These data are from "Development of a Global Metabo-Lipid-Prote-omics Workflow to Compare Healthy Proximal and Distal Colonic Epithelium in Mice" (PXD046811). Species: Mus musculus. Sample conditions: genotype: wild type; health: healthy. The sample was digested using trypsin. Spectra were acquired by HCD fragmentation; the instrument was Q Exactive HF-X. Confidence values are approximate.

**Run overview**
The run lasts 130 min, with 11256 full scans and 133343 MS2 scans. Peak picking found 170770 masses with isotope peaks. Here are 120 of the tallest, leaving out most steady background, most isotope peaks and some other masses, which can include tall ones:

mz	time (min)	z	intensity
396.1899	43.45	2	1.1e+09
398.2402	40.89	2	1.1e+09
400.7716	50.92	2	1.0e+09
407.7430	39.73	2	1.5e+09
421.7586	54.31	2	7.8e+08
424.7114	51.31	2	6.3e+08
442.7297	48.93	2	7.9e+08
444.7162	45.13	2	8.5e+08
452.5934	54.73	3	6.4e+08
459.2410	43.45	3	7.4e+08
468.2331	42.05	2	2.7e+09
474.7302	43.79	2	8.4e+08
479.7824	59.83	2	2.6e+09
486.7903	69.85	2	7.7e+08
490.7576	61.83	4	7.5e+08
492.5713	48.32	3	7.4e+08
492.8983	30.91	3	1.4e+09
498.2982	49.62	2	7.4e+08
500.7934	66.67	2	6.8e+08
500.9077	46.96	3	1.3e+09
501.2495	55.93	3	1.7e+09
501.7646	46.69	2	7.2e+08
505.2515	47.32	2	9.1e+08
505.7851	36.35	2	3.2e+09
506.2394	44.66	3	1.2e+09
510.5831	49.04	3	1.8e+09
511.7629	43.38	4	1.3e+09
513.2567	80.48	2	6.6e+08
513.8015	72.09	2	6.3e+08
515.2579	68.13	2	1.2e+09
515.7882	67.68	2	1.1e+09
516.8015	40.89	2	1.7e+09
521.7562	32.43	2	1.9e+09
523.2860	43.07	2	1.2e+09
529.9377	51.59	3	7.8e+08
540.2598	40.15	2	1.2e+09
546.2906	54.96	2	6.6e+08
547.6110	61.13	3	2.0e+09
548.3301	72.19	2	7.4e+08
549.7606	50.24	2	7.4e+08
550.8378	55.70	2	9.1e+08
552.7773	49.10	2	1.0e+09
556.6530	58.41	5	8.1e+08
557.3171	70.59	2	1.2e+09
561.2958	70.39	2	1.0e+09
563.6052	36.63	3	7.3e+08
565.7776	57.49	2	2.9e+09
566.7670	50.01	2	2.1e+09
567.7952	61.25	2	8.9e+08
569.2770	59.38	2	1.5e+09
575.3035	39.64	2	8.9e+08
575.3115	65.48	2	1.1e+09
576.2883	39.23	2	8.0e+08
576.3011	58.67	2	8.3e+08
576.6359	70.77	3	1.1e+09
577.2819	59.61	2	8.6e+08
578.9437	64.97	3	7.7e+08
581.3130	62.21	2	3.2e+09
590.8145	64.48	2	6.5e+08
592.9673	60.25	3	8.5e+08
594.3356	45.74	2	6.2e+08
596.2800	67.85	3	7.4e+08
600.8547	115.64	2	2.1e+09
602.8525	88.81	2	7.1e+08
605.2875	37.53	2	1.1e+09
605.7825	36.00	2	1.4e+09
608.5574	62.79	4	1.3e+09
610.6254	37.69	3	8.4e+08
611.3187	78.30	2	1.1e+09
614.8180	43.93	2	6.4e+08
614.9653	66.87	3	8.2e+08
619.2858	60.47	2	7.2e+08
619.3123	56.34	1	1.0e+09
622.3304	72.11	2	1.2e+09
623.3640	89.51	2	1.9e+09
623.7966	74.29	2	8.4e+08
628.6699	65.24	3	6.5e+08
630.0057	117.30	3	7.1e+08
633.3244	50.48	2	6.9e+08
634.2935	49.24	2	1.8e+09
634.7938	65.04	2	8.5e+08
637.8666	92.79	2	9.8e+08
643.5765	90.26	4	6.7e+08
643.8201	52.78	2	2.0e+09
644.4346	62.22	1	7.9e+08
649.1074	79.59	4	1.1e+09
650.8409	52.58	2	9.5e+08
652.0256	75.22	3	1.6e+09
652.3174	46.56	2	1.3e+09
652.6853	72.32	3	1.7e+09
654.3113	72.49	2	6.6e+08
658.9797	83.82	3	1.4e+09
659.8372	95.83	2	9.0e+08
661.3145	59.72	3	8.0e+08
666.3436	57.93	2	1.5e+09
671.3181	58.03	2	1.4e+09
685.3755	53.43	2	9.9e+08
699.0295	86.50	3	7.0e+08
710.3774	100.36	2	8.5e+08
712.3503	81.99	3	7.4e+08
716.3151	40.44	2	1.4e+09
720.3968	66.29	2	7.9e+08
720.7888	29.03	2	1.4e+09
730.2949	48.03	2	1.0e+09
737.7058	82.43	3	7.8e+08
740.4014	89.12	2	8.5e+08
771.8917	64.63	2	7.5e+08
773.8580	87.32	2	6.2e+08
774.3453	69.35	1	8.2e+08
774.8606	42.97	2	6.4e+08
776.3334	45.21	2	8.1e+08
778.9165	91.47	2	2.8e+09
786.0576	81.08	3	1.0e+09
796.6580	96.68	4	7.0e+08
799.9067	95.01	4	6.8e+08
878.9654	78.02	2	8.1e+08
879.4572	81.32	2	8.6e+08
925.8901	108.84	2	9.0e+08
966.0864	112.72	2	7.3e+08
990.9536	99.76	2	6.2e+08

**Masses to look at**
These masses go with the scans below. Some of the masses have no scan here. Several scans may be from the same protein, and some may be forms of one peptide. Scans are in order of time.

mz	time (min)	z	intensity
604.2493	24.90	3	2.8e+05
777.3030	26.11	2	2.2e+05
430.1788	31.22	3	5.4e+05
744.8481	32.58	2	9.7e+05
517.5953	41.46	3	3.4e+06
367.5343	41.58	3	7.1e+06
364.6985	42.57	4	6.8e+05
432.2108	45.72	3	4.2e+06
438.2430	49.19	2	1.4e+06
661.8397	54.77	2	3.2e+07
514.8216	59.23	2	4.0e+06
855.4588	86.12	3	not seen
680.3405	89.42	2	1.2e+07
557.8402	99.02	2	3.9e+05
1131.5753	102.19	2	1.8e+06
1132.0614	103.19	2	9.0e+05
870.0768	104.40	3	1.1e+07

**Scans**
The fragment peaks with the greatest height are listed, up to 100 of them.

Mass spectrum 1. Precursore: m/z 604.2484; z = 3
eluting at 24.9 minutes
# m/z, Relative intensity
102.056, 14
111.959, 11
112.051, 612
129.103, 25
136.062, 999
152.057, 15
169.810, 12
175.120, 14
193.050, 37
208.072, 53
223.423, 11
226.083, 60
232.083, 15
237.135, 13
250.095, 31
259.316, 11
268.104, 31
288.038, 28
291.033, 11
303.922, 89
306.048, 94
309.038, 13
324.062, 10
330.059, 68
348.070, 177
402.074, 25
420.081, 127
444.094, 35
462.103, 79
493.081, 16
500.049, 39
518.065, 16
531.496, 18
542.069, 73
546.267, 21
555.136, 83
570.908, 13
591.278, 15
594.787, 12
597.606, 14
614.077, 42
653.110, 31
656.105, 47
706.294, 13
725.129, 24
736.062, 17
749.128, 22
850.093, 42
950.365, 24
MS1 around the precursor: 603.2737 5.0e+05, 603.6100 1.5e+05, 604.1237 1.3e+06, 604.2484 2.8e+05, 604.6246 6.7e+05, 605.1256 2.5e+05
Sequences that fit:
* EKTC(cam)QDVDEC(cam)QQDR, strong
Annotated peaks: y1 at 175.120 | y4 at 546.267 | y5 at 706.294 | y7 at 950.365 | a1 at 102.056

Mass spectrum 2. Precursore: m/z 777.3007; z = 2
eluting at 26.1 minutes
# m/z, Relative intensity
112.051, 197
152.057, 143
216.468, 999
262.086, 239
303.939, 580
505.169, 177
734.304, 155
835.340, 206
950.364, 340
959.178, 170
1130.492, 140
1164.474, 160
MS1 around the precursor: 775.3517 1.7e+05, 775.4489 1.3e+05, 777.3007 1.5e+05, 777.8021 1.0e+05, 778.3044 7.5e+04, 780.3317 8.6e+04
Sequences that fit:
* TC(cam)QDVDEC(cam)QQDR, strong
Annotated peaks: y6 at 835.340 | y7 at 950.364 | y9 at 1164.474 | b2 at 262.086 | b4 at 505.169

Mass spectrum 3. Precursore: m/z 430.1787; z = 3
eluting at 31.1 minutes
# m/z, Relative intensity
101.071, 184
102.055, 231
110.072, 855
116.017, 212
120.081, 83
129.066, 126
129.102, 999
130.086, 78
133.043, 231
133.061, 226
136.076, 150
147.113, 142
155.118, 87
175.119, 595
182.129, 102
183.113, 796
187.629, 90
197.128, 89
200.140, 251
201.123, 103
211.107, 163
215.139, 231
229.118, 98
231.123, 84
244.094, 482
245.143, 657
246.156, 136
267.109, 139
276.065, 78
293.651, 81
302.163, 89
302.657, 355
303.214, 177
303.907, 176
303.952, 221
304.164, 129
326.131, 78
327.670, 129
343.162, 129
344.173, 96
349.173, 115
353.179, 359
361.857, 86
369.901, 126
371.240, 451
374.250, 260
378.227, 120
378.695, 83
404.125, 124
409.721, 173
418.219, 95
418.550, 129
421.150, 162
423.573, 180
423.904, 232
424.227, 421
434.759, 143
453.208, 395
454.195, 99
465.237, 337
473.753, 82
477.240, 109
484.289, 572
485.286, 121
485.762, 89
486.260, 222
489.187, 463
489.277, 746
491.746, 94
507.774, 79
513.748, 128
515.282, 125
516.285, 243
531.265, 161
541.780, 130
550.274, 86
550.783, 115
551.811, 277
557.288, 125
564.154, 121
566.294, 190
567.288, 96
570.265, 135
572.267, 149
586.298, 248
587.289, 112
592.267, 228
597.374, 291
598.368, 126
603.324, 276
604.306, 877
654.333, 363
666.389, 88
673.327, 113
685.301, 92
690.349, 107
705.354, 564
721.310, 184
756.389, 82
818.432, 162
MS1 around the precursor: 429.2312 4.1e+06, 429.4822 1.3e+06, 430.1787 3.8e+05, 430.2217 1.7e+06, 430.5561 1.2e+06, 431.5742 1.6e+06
Sequences that fit:
* C(cam)DQC(cam)APSHWK, strong
Annotated peaks: y1 at 147.113 | y4 at 557.288 | y5 at 654.333 | y5^2 at 327.670 | b2 at 276.065 | b3 at 404.125 | b4 at 564.154 | y1-H2O at 129.102 | y1-NH3 at 130.086 | a1 at 133.043 | immonium Q at 101.071 | immonium H at 110.072

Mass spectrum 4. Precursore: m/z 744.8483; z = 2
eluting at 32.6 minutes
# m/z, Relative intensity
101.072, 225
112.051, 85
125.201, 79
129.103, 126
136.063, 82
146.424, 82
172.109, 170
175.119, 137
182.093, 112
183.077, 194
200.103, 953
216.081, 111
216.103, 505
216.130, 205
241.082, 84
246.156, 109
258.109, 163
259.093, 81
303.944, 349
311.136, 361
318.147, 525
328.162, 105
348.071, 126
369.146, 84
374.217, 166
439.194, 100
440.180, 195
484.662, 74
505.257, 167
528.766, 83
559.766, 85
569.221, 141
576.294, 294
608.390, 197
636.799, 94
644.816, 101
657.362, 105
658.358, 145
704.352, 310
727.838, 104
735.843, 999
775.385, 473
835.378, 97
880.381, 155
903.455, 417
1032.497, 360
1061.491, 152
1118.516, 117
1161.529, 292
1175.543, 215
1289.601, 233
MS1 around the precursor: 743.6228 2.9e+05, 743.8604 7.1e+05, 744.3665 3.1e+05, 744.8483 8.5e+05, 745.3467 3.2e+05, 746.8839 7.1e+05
Sequences that fit:
* QAQEEQAQAMQAR, very strong
Annotated peaks: y1 at 175.119 | y2 at 246.156 | y3 at 374.217 | y4 at 505.257 | y5 at 576.294 | y6 at 704.352 | y7 at 775.385 | y8 at 903.455 | y9 at 1032.497 | y10 at 1161.529 | y11 at 1289.601 | b2 at 200.103 | b3 at 328.162 | b2-H2O at 182.093 | b2-NH3 at 183.077 | b3-NH3 at 311.136 | b4-H2O at 439.194 | b4-NH3 at 440.180 | b5-NH3 at 569.221 | a1 at 101.072 | a2 at 172.109 | precursor-H2O^2 at 735.843 | int(EE-H2O) at 241.082 | int(QE) at 258.109 | int(EE) at 259.093

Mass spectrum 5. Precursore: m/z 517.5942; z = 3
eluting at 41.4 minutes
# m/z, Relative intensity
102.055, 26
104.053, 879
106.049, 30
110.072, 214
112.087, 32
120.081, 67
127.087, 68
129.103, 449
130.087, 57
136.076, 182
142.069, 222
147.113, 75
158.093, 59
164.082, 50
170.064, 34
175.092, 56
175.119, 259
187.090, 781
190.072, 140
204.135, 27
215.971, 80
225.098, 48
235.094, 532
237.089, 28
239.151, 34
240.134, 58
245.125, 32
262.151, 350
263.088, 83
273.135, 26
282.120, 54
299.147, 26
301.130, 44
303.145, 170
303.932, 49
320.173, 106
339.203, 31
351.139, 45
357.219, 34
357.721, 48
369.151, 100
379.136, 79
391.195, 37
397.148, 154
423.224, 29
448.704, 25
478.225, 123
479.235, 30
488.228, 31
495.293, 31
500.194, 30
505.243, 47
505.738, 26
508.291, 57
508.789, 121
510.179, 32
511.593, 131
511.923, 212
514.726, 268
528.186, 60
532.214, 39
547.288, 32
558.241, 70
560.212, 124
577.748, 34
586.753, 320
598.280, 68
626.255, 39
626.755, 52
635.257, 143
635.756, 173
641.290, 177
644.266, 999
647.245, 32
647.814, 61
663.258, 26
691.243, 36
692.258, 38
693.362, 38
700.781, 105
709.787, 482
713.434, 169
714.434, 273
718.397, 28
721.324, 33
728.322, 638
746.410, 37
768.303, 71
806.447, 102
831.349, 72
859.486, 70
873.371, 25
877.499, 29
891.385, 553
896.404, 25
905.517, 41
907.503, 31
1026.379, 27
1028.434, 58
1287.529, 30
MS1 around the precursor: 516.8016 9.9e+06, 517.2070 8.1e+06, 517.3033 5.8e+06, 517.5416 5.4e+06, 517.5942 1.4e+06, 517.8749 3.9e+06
Sequences that fit:
* QKVGELKDDDFEK, strong
Annotated peaks: y1 at 147.113 | y3 at 423.224 | y6 at 768.303 | y7 at 896.404 | y7^2 at 448.704 | y8^2 at 505.243 | y10^2 at 598.280 | y11^2 at 647.814 | y1-H2O at 129.103 | y1-NH3 at 130.087 | b2-H2O at 239.151 | b2-NH3 at 240.134 | b3-NH3 at 339.203 | precursor-H2O^3 at 511.593 | precursor-NH3^3 at 511.923 | immonium E at 102.055 | immonium F at 120.081

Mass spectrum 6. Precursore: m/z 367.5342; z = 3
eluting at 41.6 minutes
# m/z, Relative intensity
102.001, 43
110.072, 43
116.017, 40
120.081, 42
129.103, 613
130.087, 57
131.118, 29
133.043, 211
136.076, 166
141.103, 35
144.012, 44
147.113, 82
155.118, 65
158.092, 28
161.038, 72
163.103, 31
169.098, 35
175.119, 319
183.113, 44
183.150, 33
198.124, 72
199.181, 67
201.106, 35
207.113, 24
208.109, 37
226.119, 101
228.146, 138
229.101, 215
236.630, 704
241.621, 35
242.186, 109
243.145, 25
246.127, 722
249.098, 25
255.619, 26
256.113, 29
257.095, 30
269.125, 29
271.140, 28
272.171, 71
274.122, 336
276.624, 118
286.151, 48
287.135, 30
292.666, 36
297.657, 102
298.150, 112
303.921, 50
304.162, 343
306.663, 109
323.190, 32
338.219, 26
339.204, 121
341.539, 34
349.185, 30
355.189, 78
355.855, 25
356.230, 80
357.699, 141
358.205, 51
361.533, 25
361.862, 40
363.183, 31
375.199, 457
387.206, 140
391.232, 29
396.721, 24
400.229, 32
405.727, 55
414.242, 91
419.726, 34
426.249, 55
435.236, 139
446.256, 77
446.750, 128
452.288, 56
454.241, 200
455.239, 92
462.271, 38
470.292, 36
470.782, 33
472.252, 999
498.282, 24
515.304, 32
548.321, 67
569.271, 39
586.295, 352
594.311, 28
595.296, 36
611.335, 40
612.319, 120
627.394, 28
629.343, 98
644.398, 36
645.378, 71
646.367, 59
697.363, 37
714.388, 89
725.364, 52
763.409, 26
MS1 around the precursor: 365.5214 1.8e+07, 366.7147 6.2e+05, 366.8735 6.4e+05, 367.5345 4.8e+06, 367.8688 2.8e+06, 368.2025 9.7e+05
Sequences that fit:
* C(cam)LIKNPAER, very strong
Annotated peaks: y1 at 175.119 | y2 at 304.162 | y3 at 375.199 | y4 at 472.252 | y4^2 at 236.630 | y5 at 586.295 | y6 at 714.388 | y6^2 at 357.699 | y7^2 at 414.242 | y8^2 at 470.782 | b2 at 274.122 | b3 at 387.206 | b4 at 515.304 | b5 at 629.343 | y1-NH3 at 158.092 | y2-H2O at 286.151 | y2-NH3 at 287.135 | y4-H2O at 454.241 | y5-NH3 at 569.271 | y6-NH3 at 697.363 | y6-NH3^2 at 349.185 | y7-NH3^2 at 405.727 | y8-NH3^2 at 462.271 | b2-H2O at 256.113 | b5-H2O at 611.335 | b5-NH3 at 612.319 | b5-NH3^2 at 306.663 | b6-NH3^2 at 355.189 | a1 at 133.043 | a2 at 246.127 | precursor-H2O^3 at 361.533 | precursor-NH3^3 at 361.862 | int(PA-CO) at 141.103 | int(PA) at 169.098 | int(IK) at 242.186 | int(KN) at 243.145 | int(IKN) at 356.230

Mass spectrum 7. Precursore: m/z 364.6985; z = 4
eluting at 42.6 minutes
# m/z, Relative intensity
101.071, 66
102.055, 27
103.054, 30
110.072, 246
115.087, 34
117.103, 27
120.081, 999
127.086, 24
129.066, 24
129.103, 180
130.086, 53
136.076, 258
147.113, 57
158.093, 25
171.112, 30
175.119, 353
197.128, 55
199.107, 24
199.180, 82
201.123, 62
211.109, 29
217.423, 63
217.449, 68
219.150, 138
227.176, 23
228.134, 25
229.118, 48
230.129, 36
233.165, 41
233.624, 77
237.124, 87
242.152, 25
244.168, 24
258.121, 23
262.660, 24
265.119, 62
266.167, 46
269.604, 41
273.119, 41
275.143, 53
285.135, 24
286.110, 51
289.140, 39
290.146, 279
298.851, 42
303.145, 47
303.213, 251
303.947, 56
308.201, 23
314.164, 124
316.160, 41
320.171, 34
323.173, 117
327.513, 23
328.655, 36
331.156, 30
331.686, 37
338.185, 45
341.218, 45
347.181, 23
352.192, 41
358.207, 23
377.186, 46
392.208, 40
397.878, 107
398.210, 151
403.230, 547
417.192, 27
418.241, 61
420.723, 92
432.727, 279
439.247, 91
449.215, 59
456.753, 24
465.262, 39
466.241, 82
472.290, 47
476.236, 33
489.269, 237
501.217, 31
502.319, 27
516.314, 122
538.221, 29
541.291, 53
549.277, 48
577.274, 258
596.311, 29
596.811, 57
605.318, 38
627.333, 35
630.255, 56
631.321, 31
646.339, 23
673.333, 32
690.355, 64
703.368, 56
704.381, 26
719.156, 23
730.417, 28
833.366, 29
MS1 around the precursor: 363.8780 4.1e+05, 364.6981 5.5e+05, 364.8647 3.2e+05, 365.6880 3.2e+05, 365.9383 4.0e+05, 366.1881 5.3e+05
Sequences that fit:
* FVQLQHGDIDKR, very strong
Annotated peaks: y1 at 175.119 | y2 at 303.213 | y3 at 418.241 | y4^2 at 266.167 | y6 at 703.368 | y6^2 at 352.192 | y7^2 at 420.723 | y9^2 at 541.291 | y10^2 at 605.318 | y1-NH3 at 158.093 | y8-NH3^2 at 476.236 | y10-H2O^2 at 596.311 | y10-NH3^2 at 596.811 | y11-NH3^2 at 646.339 | a2 at 219.150 | int(VQL) at 341.218 | immonium Q at 101.071 | immonium H at 110.072 | immonium F at 120.081

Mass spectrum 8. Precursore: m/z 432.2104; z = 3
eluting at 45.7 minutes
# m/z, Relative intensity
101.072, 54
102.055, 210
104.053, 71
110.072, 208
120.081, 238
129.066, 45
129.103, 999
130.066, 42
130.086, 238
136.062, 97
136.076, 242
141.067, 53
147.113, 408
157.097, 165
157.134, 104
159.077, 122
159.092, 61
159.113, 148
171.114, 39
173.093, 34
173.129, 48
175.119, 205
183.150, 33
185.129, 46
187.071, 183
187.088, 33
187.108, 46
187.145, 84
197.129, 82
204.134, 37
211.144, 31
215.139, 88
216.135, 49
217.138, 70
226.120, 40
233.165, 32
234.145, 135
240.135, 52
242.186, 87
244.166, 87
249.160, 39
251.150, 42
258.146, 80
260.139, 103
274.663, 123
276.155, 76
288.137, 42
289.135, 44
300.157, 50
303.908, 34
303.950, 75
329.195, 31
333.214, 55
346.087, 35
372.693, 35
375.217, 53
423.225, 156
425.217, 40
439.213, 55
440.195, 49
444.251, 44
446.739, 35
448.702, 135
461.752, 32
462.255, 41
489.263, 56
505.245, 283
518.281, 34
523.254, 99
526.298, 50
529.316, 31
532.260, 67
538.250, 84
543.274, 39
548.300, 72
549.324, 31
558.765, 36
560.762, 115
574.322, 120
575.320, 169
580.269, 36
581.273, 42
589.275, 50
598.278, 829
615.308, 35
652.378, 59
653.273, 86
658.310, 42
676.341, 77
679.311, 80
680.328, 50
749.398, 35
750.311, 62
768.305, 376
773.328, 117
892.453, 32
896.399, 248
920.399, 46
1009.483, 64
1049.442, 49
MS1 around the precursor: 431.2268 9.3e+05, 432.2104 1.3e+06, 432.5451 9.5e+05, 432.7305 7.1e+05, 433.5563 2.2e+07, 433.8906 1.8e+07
Against scan 5, this peptide measures about 256.15 Da lighter. Shared peaks include that scan's y1, y3, y6, y7, y7^2, y8^2 and y10^2.
Sequences that fit:
* VGELKDDDFEK, very strong
Annotated peaks: y1 at 147.113 | y2 at 276.155 | y3 at 423.225 | y4 at 538.250 | y5 at 653.273 | y6 at 768.305 | y7 at 896.399 | y7^2 at 448.702 | y8 at 1009.483 | y8^2 at 505.245 | y10^2 at 598.278 | b2 at 157.097 | y1-NH3 at 130.086 | y2-NH3^2 at 130.066 | y7-NH3^2 at 440.195 | y9-H2O^2 at 560.762 | y10-H2O^2 at 589.275 | a2 at 129.103 | a3 at 258.146 | int(GE-CO) at 159.077 | int(GE) at 187.071 | int(LK) at 242.186 | int(GEL) at 300.157 | int(DDD) at 346.087 | immonium E at 102.055 | immonium F at 120.081

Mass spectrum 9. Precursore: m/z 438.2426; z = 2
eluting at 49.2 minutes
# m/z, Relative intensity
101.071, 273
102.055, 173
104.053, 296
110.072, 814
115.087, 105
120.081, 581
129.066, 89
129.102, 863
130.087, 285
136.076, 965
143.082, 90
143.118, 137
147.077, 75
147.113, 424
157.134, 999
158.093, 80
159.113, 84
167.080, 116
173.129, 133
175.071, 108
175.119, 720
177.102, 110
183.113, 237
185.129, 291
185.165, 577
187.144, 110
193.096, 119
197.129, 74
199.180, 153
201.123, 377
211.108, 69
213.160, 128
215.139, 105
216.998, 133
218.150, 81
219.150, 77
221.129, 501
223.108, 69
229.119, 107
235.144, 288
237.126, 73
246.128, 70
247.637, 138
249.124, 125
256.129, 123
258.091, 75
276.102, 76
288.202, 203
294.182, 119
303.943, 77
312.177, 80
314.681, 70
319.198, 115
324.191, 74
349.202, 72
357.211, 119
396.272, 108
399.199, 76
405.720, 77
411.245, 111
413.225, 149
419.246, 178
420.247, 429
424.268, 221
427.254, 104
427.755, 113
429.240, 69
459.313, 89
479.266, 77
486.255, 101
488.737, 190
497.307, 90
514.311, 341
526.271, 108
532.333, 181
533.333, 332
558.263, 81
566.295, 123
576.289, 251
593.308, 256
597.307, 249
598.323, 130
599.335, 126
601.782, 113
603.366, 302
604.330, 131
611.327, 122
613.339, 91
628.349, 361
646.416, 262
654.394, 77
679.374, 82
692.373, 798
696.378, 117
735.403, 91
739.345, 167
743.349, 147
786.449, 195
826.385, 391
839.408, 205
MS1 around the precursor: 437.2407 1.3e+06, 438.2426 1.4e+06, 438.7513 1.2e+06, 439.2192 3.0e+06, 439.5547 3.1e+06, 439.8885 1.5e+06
Sequences that fit:
* GSQAIMLR, strong
Annotated peaks: y1 at 175.119 | y2 at 288.202 | y3 at 419.246 | y4 at 532.333 | y5 at 603.366 | y1-NH3 at 158.093 | precursor-H2O^2 at 429.240 | immonium Q at 101.071 | immonium M at 104.053

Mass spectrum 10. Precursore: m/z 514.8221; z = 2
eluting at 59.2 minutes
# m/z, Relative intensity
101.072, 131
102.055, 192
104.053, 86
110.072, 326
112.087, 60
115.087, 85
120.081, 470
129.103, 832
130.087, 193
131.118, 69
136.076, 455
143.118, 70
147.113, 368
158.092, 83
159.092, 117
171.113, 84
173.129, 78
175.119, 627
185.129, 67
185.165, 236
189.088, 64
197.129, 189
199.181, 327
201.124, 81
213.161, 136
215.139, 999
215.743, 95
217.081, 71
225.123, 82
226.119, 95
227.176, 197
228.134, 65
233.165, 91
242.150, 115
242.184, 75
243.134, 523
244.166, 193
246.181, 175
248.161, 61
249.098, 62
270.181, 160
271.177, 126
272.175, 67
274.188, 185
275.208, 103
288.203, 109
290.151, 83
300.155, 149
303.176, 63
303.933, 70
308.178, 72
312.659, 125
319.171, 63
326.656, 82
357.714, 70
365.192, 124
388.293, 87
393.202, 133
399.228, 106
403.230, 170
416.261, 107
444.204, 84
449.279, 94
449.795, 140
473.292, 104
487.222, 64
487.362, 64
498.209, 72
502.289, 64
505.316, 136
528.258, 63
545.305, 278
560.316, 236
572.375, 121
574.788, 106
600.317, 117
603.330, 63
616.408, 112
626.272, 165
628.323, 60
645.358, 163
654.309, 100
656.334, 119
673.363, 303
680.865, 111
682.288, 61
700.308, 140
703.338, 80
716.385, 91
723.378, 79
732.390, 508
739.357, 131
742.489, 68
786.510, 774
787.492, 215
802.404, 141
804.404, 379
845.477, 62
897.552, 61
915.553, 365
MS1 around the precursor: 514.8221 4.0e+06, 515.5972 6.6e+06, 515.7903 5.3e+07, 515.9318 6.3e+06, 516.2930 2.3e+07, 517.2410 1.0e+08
Sequences that fit:
* IEGLEVLKK, very strong
Annotated peaks: y1 at 147.113 | y2 at 275.208 | y3 at 388.293 | y4 at 487.362 | y5 at 616.408 | y7 at 786.510 | y8 at 915.553 | b2 at 243.134 | b3 at 300.155 | y1-H2O at 129.103 | y1-NH3 at 130.087 | y8-H2O at 897.552 | y8-H2O^2 at 449.279 | b2-H2O at 225.123 | a2 at 215.139 | int(GLEV) at 399.228 | immonium E at 102.055
Looks chimeric with: SKHESMISELEVR/3 at m/z 515.60, with y1 at 175.119 | y2 at 274.188 | y3 at 403.230 | y5 at 645.358 | b6 at 700.308 | y6 at 732.390 | y7 at 845.477

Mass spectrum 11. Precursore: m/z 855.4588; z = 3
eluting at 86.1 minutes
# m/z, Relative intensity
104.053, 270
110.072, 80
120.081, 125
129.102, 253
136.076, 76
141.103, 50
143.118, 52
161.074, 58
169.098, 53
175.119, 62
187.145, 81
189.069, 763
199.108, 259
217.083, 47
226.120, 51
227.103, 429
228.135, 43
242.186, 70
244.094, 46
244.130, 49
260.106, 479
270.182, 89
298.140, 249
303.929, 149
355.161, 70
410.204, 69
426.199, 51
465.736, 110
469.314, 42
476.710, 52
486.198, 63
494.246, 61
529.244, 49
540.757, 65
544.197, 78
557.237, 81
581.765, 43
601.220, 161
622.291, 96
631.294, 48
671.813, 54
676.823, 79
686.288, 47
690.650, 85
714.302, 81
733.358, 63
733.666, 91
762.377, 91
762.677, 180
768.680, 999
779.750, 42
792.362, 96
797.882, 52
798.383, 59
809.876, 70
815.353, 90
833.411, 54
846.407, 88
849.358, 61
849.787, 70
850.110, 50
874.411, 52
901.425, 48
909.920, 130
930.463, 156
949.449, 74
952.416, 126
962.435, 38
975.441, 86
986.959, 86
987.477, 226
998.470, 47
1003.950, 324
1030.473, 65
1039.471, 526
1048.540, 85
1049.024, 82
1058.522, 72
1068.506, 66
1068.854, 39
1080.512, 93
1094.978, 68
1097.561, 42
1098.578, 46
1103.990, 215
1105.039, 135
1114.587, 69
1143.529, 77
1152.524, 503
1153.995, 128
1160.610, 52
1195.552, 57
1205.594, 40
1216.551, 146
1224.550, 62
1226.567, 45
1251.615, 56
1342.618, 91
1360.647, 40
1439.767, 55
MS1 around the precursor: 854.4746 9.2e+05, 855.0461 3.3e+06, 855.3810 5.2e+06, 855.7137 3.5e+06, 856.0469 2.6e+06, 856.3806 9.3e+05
Sequences that fit:
* INKIENISNLHQLQMLELGSNR, weak
Annotated peaks: y1 at 175.119 | y10 at 1160.610 | y18^2 at 1048.540 | y20^3 at 779.750 | b2 at 228.135 | b4 at 469.314 | precursor-NH3^3 at 849.787 | immonium M at 104.053 | immonium H at 110.072
Looks chimeric with: MGAPEAGMAEYLFDKHTLGHGDES/3 at m/z 855.05, with b2 at 189.069 | b3 at 260.106 | y5 at 544.197 | b6 at 557.237 | y6 at 601.220 | y7 at 714.302 | y8 at 815.353 | y9 at 952.416 | y10 at 1080.512

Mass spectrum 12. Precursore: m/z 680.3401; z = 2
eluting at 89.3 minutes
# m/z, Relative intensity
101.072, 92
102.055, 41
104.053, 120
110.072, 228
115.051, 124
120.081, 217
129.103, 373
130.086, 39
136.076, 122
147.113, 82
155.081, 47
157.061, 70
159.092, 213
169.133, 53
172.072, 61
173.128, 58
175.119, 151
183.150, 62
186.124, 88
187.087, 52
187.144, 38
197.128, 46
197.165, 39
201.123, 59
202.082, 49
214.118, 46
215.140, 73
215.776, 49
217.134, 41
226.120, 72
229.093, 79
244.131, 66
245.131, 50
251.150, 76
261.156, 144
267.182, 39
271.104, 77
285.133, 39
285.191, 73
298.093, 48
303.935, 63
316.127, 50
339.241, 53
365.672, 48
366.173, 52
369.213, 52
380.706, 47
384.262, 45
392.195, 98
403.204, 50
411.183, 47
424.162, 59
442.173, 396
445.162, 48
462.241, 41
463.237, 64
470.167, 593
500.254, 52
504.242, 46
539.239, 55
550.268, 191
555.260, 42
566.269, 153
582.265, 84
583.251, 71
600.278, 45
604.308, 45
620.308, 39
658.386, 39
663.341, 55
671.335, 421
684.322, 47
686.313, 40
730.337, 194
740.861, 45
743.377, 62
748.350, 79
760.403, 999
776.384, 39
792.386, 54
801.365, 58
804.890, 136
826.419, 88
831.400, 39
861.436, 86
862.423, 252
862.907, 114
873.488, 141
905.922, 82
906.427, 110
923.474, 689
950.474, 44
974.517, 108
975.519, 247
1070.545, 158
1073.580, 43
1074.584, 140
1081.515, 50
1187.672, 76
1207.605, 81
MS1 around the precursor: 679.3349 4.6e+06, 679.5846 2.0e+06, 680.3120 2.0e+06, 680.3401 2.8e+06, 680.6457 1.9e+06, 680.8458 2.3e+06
Sequences that fit:
* QN(deam)GWLPISAMNK, very strong
Annotated peaks: y1 at 147.113 | y2 at 261.156 | y3 at 392.195 | y4 at 463.237 | y5 at 550.268 | y7 at 760.403 | y7^2 at 380.706 | y8 at 873.488 | b5 at 600.278 | y1-H2O at 129.103 | y1-NH3 at 130.086 | y2-NH3 at 244.131 | y7-NH3 at 743.377 | b4-NH3 at 470.167 | b5-H2O at 582.265 | b5-NH3 at 583.251 | b9-H2O at 950.474 | b10-H2O at 1081.515 | a1 at 101.072 | precursor-H2O^2 at 671.335 | int(PISA) at 369.213 | int(ISAM) at 403.204 | int(PISAM) at 500.254 | immonium M at 104.053 | immonium W at 159.092

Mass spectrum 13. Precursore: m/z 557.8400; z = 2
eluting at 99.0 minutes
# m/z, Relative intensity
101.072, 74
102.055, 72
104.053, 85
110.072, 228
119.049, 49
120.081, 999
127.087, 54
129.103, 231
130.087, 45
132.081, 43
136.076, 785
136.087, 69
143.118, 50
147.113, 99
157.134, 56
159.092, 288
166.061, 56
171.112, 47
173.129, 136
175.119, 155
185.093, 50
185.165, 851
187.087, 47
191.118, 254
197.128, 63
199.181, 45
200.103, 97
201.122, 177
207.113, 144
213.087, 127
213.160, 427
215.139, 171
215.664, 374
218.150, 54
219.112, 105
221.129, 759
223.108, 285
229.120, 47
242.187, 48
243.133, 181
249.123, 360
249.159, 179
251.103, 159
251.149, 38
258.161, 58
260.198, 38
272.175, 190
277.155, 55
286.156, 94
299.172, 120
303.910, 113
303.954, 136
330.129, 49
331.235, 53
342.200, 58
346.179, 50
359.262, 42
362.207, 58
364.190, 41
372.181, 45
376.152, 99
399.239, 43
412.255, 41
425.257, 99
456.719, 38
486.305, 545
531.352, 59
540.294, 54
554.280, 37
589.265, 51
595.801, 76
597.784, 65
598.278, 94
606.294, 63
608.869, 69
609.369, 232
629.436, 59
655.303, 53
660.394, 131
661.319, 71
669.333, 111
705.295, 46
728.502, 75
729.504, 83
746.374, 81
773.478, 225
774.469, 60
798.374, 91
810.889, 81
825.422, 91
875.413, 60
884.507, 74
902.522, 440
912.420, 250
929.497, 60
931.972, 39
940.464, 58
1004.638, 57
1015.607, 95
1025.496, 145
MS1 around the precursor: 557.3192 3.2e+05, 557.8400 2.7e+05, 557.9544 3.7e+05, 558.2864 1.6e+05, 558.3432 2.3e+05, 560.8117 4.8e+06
Sequences that fit:
* VLELESLLAK, very strong
Annotated peaks: y1 at 147.113 | y2 at 218.150 | y3 at 331.235 | y5 at 531.352 | y6 at 660.394 | y7 at 773.478 | y8 at 902.522 | y9 at 1015.607 | b2 at 213.160 | b3 at 342.200 | y1-H2O at 129.103 | y1-NH3 at 130.087 | y2-NH3 at 201.122 | y8-H2O at 884.507 | a2 at 185.165 | immonium E at 102.055
Looks chimeric with: TFLVWINEEDHLR/3 at m/z 557.96, with y1 at 175.119 | b2 at 249.123 | b3 at 362.207 | y5 at 669.333 | y6 at 798.374 | y7 at 912.420 | y8 at 1025.496

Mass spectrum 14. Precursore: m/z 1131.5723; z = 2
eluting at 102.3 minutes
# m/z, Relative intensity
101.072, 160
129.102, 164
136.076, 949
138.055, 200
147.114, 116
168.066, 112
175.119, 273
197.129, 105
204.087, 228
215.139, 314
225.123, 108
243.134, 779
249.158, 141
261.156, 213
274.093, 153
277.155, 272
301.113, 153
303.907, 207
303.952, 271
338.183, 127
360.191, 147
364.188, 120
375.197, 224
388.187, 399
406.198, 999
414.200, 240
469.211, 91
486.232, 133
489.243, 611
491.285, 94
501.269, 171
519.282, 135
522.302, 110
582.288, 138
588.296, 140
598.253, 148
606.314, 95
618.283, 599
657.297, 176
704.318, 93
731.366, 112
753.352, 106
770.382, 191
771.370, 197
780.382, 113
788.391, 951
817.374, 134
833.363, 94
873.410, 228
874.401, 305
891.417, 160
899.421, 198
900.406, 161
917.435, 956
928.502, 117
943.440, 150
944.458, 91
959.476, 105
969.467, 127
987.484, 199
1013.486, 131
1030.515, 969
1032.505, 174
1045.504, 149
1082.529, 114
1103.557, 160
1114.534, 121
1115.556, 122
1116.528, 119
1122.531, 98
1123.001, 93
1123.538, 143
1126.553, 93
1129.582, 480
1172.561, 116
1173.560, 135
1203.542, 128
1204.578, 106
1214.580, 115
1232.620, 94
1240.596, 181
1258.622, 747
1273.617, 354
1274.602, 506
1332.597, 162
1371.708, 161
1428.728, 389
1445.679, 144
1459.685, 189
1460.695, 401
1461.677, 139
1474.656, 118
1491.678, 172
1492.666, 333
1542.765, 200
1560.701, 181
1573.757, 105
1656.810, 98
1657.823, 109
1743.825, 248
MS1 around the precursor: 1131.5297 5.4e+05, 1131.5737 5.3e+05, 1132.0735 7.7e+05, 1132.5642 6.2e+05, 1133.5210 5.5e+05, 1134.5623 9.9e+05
Sequences that fit:
* ELYLSNNGIEVIEGLENNNK, very strong
Annotated peaks: y1 at 147.114 | y2 at 261.156 | y3 at 375.197 | y4 at 489.243 | y5 at 618.283 | y6 at 731.366 | y7 at 788.391 | y8 at 917.435 | y9 at 1030.515 | y10 at 1129.582 | y11 at 1258.622 | y12 at 1371.708 | y13 at 1428.728 | y14 at 1542.765 | y15 at 1656.810 | y16 at 1743.825 | b2 at 243.134 | b3 at 406.198 | b4 at 519.282 | b5 at 606.314 | b8 at 891.417 | b11 at 1232.620 | y1-H2O at 129.102 | y7-H2O at 770.382 | y7-NH3 at 771.370 | y8-H2O at 899.421 | y8-NH3 at 900.406 | y9-NH3 at 1013.486 | y11-H2O at 1240.596 | b2-H2O at 225.123 | b3-H2O at 388.187 | b4-H2O at 501.269 | b5-H2O at 588.296 | b7-NH3 at 817.374 | b8-H2O at 873.410 | b8-NH3 at 874.401 | b9-NH3 at 987.484 | b10-H2O at 1115.556 | b10-NH3 at 1116.528 | a2 at 215.139 | a4 at 491.285 | int(LY-CO) at 249.158 | int(LY) at 277.155 | int(YLS) at 364.188 | int(NGIE) at 414.200 | immonium Y at 136.076 | y15 isotope at 1657.823

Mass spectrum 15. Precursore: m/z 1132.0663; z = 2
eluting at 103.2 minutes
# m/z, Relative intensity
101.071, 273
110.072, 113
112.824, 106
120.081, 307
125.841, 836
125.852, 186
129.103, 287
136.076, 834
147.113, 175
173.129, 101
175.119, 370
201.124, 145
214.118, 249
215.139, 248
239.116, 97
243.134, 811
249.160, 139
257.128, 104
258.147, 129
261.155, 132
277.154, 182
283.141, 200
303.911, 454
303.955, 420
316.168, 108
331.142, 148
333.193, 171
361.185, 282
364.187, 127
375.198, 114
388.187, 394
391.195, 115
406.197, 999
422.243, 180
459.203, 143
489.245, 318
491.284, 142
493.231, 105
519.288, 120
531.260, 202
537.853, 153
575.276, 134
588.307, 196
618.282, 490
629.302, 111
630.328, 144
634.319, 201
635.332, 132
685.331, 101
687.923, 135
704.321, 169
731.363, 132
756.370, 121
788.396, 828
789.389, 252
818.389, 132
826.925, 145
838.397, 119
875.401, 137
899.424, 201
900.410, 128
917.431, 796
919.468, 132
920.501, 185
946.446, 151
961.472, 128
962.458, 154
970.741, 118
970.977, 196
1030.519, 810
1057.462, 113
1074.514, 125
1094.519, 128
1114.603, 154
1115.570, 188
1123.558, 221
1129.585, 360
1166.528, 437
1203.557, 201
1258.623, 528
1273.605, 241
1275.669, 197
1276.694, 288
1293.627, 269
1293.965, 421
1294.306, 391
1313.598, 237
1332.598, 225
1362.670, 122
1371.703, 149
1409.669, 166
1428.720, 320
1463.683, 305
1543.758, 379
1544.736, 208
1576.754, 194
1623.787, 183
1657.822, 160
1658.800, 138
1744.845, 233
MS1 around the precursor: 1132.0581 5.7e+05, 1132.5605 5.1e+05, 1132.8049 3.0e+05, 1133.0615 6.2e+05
Relative to scan 14, this peptide measures about 0.99 Da heavier. Recurring here: that scan's y6, y7, y8, y9, y10, y11, y12 and y13. Shifted by that mass: scan 14's y14 to 1543.758, y15 to 1657.822, y16 to 1744.845.
Sequences that fit:
* ELYLSNN(deam)GIEVIEGLENNNK, very strong
Annotated peaks: y1 at 147.113 | y2 at 261.155 | y3 at 375.198 | y4 at 489.245 | y5 at 618.282 | y6 at 731.363 | y7 at 788.396 | y8 at 917.431 | y9 at 1030.519 | y10 at 1129.585 | y11 at 1258.623 | y12 at 1371.703 | y13 at 1428.720 | y14 at 1543.758 | y15 at 1657.822 | y16 at 1744.845 | b2 at 243.134 | b3 at 406.197 | b4 at 519.288 | y1-H2O at 129.103 | y8-H2O at 899.424 | y8-NH3 at 900.410 | b3-H2O at 388.187 | b5-H2O at 588.307 | a2 at 215.139 | a4 at 491.284 | precursor-NH3^2 at 1123.558 | int(LS-CO) at 173.129 | int(LS) at 201.124 | int(LY-CO) at 249.160 | int(LY) at 277.154 | int(YLS) at 364.187 | immonium Y at 136.076

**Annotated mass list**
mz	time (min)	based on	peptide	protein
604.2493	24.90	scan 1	EKTC(cam)QDVDEC(cam)QQDR	Gas6
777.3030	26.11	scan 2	TC(cam)QDVDEC(cam)QQDR	Gas6
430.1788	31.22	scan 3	C(cam)DQC(cam)APSHWK	Lamb3
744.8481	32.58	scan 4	QAQEEQAQAMQAR	Lamb3
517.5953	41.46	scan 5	QKVGELKDDDFEK	Map2k1
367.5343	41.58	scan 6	C(cam)LIKNPAER	Map2k1 (or a close relative)
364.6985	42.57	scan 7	FVQLQHGDIDKR	Cpeb2
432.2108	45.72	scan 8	VGELKDDDFEK	Map2k1
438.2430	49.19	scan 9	GSQAIMLR	Lamb3
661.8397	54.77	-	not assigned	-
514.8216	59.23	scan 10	IEGLEVLKK	Ppp1r7
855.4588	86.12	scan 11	INKIENISNLHQLQMLELGSNR (uncertain)	Ppp1r7, if the peptide is right
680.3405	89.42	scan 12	QN(deam)GWLPISAMNK	Ndufv2
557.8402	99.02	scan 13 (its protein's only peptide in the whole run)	VLELESLLAK	Tsc1 (rests on one peptide)
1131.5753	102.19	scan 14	ELYLSNNGIEVIEGLENNNK	Ppp1r7
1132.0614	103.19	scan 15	ELYLSNN(deam)GIEVIEGLENNNK	Ppp1r7
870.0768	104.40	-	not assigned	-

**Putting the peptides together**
- Scans 1 and 2: 2 peptides of Growth arrest-specific protein 6 (Gas6, Q61592). These scans cover residues 230-243 of its 674 residues.
- Scans 3, 4 and 9: 3 peptides of Laminin subunit beta-3 (Lamb3, Q61087). These scans cover residues 459-468, 1045-1057 and 1132-1139 of its 1168 residues.
- Scans 5, 6 and 8: 3 peptides of Dual specificity mitogen-activated protein kinase kinase 1 (Map2k1, P31938). These scans cover residues 58-70 and 341-349 of its 393 residues. 1 of the peptides could also come from a close relative.
- Scans 10, 14 and 15: 2 peptides of Protein phosphatase 1 regulatory subunit 7 (Ppp1r7, Q3UM45). These scans cover residues 92-100 and 257-276 of its 361 residues. Scan 11 may belong here too.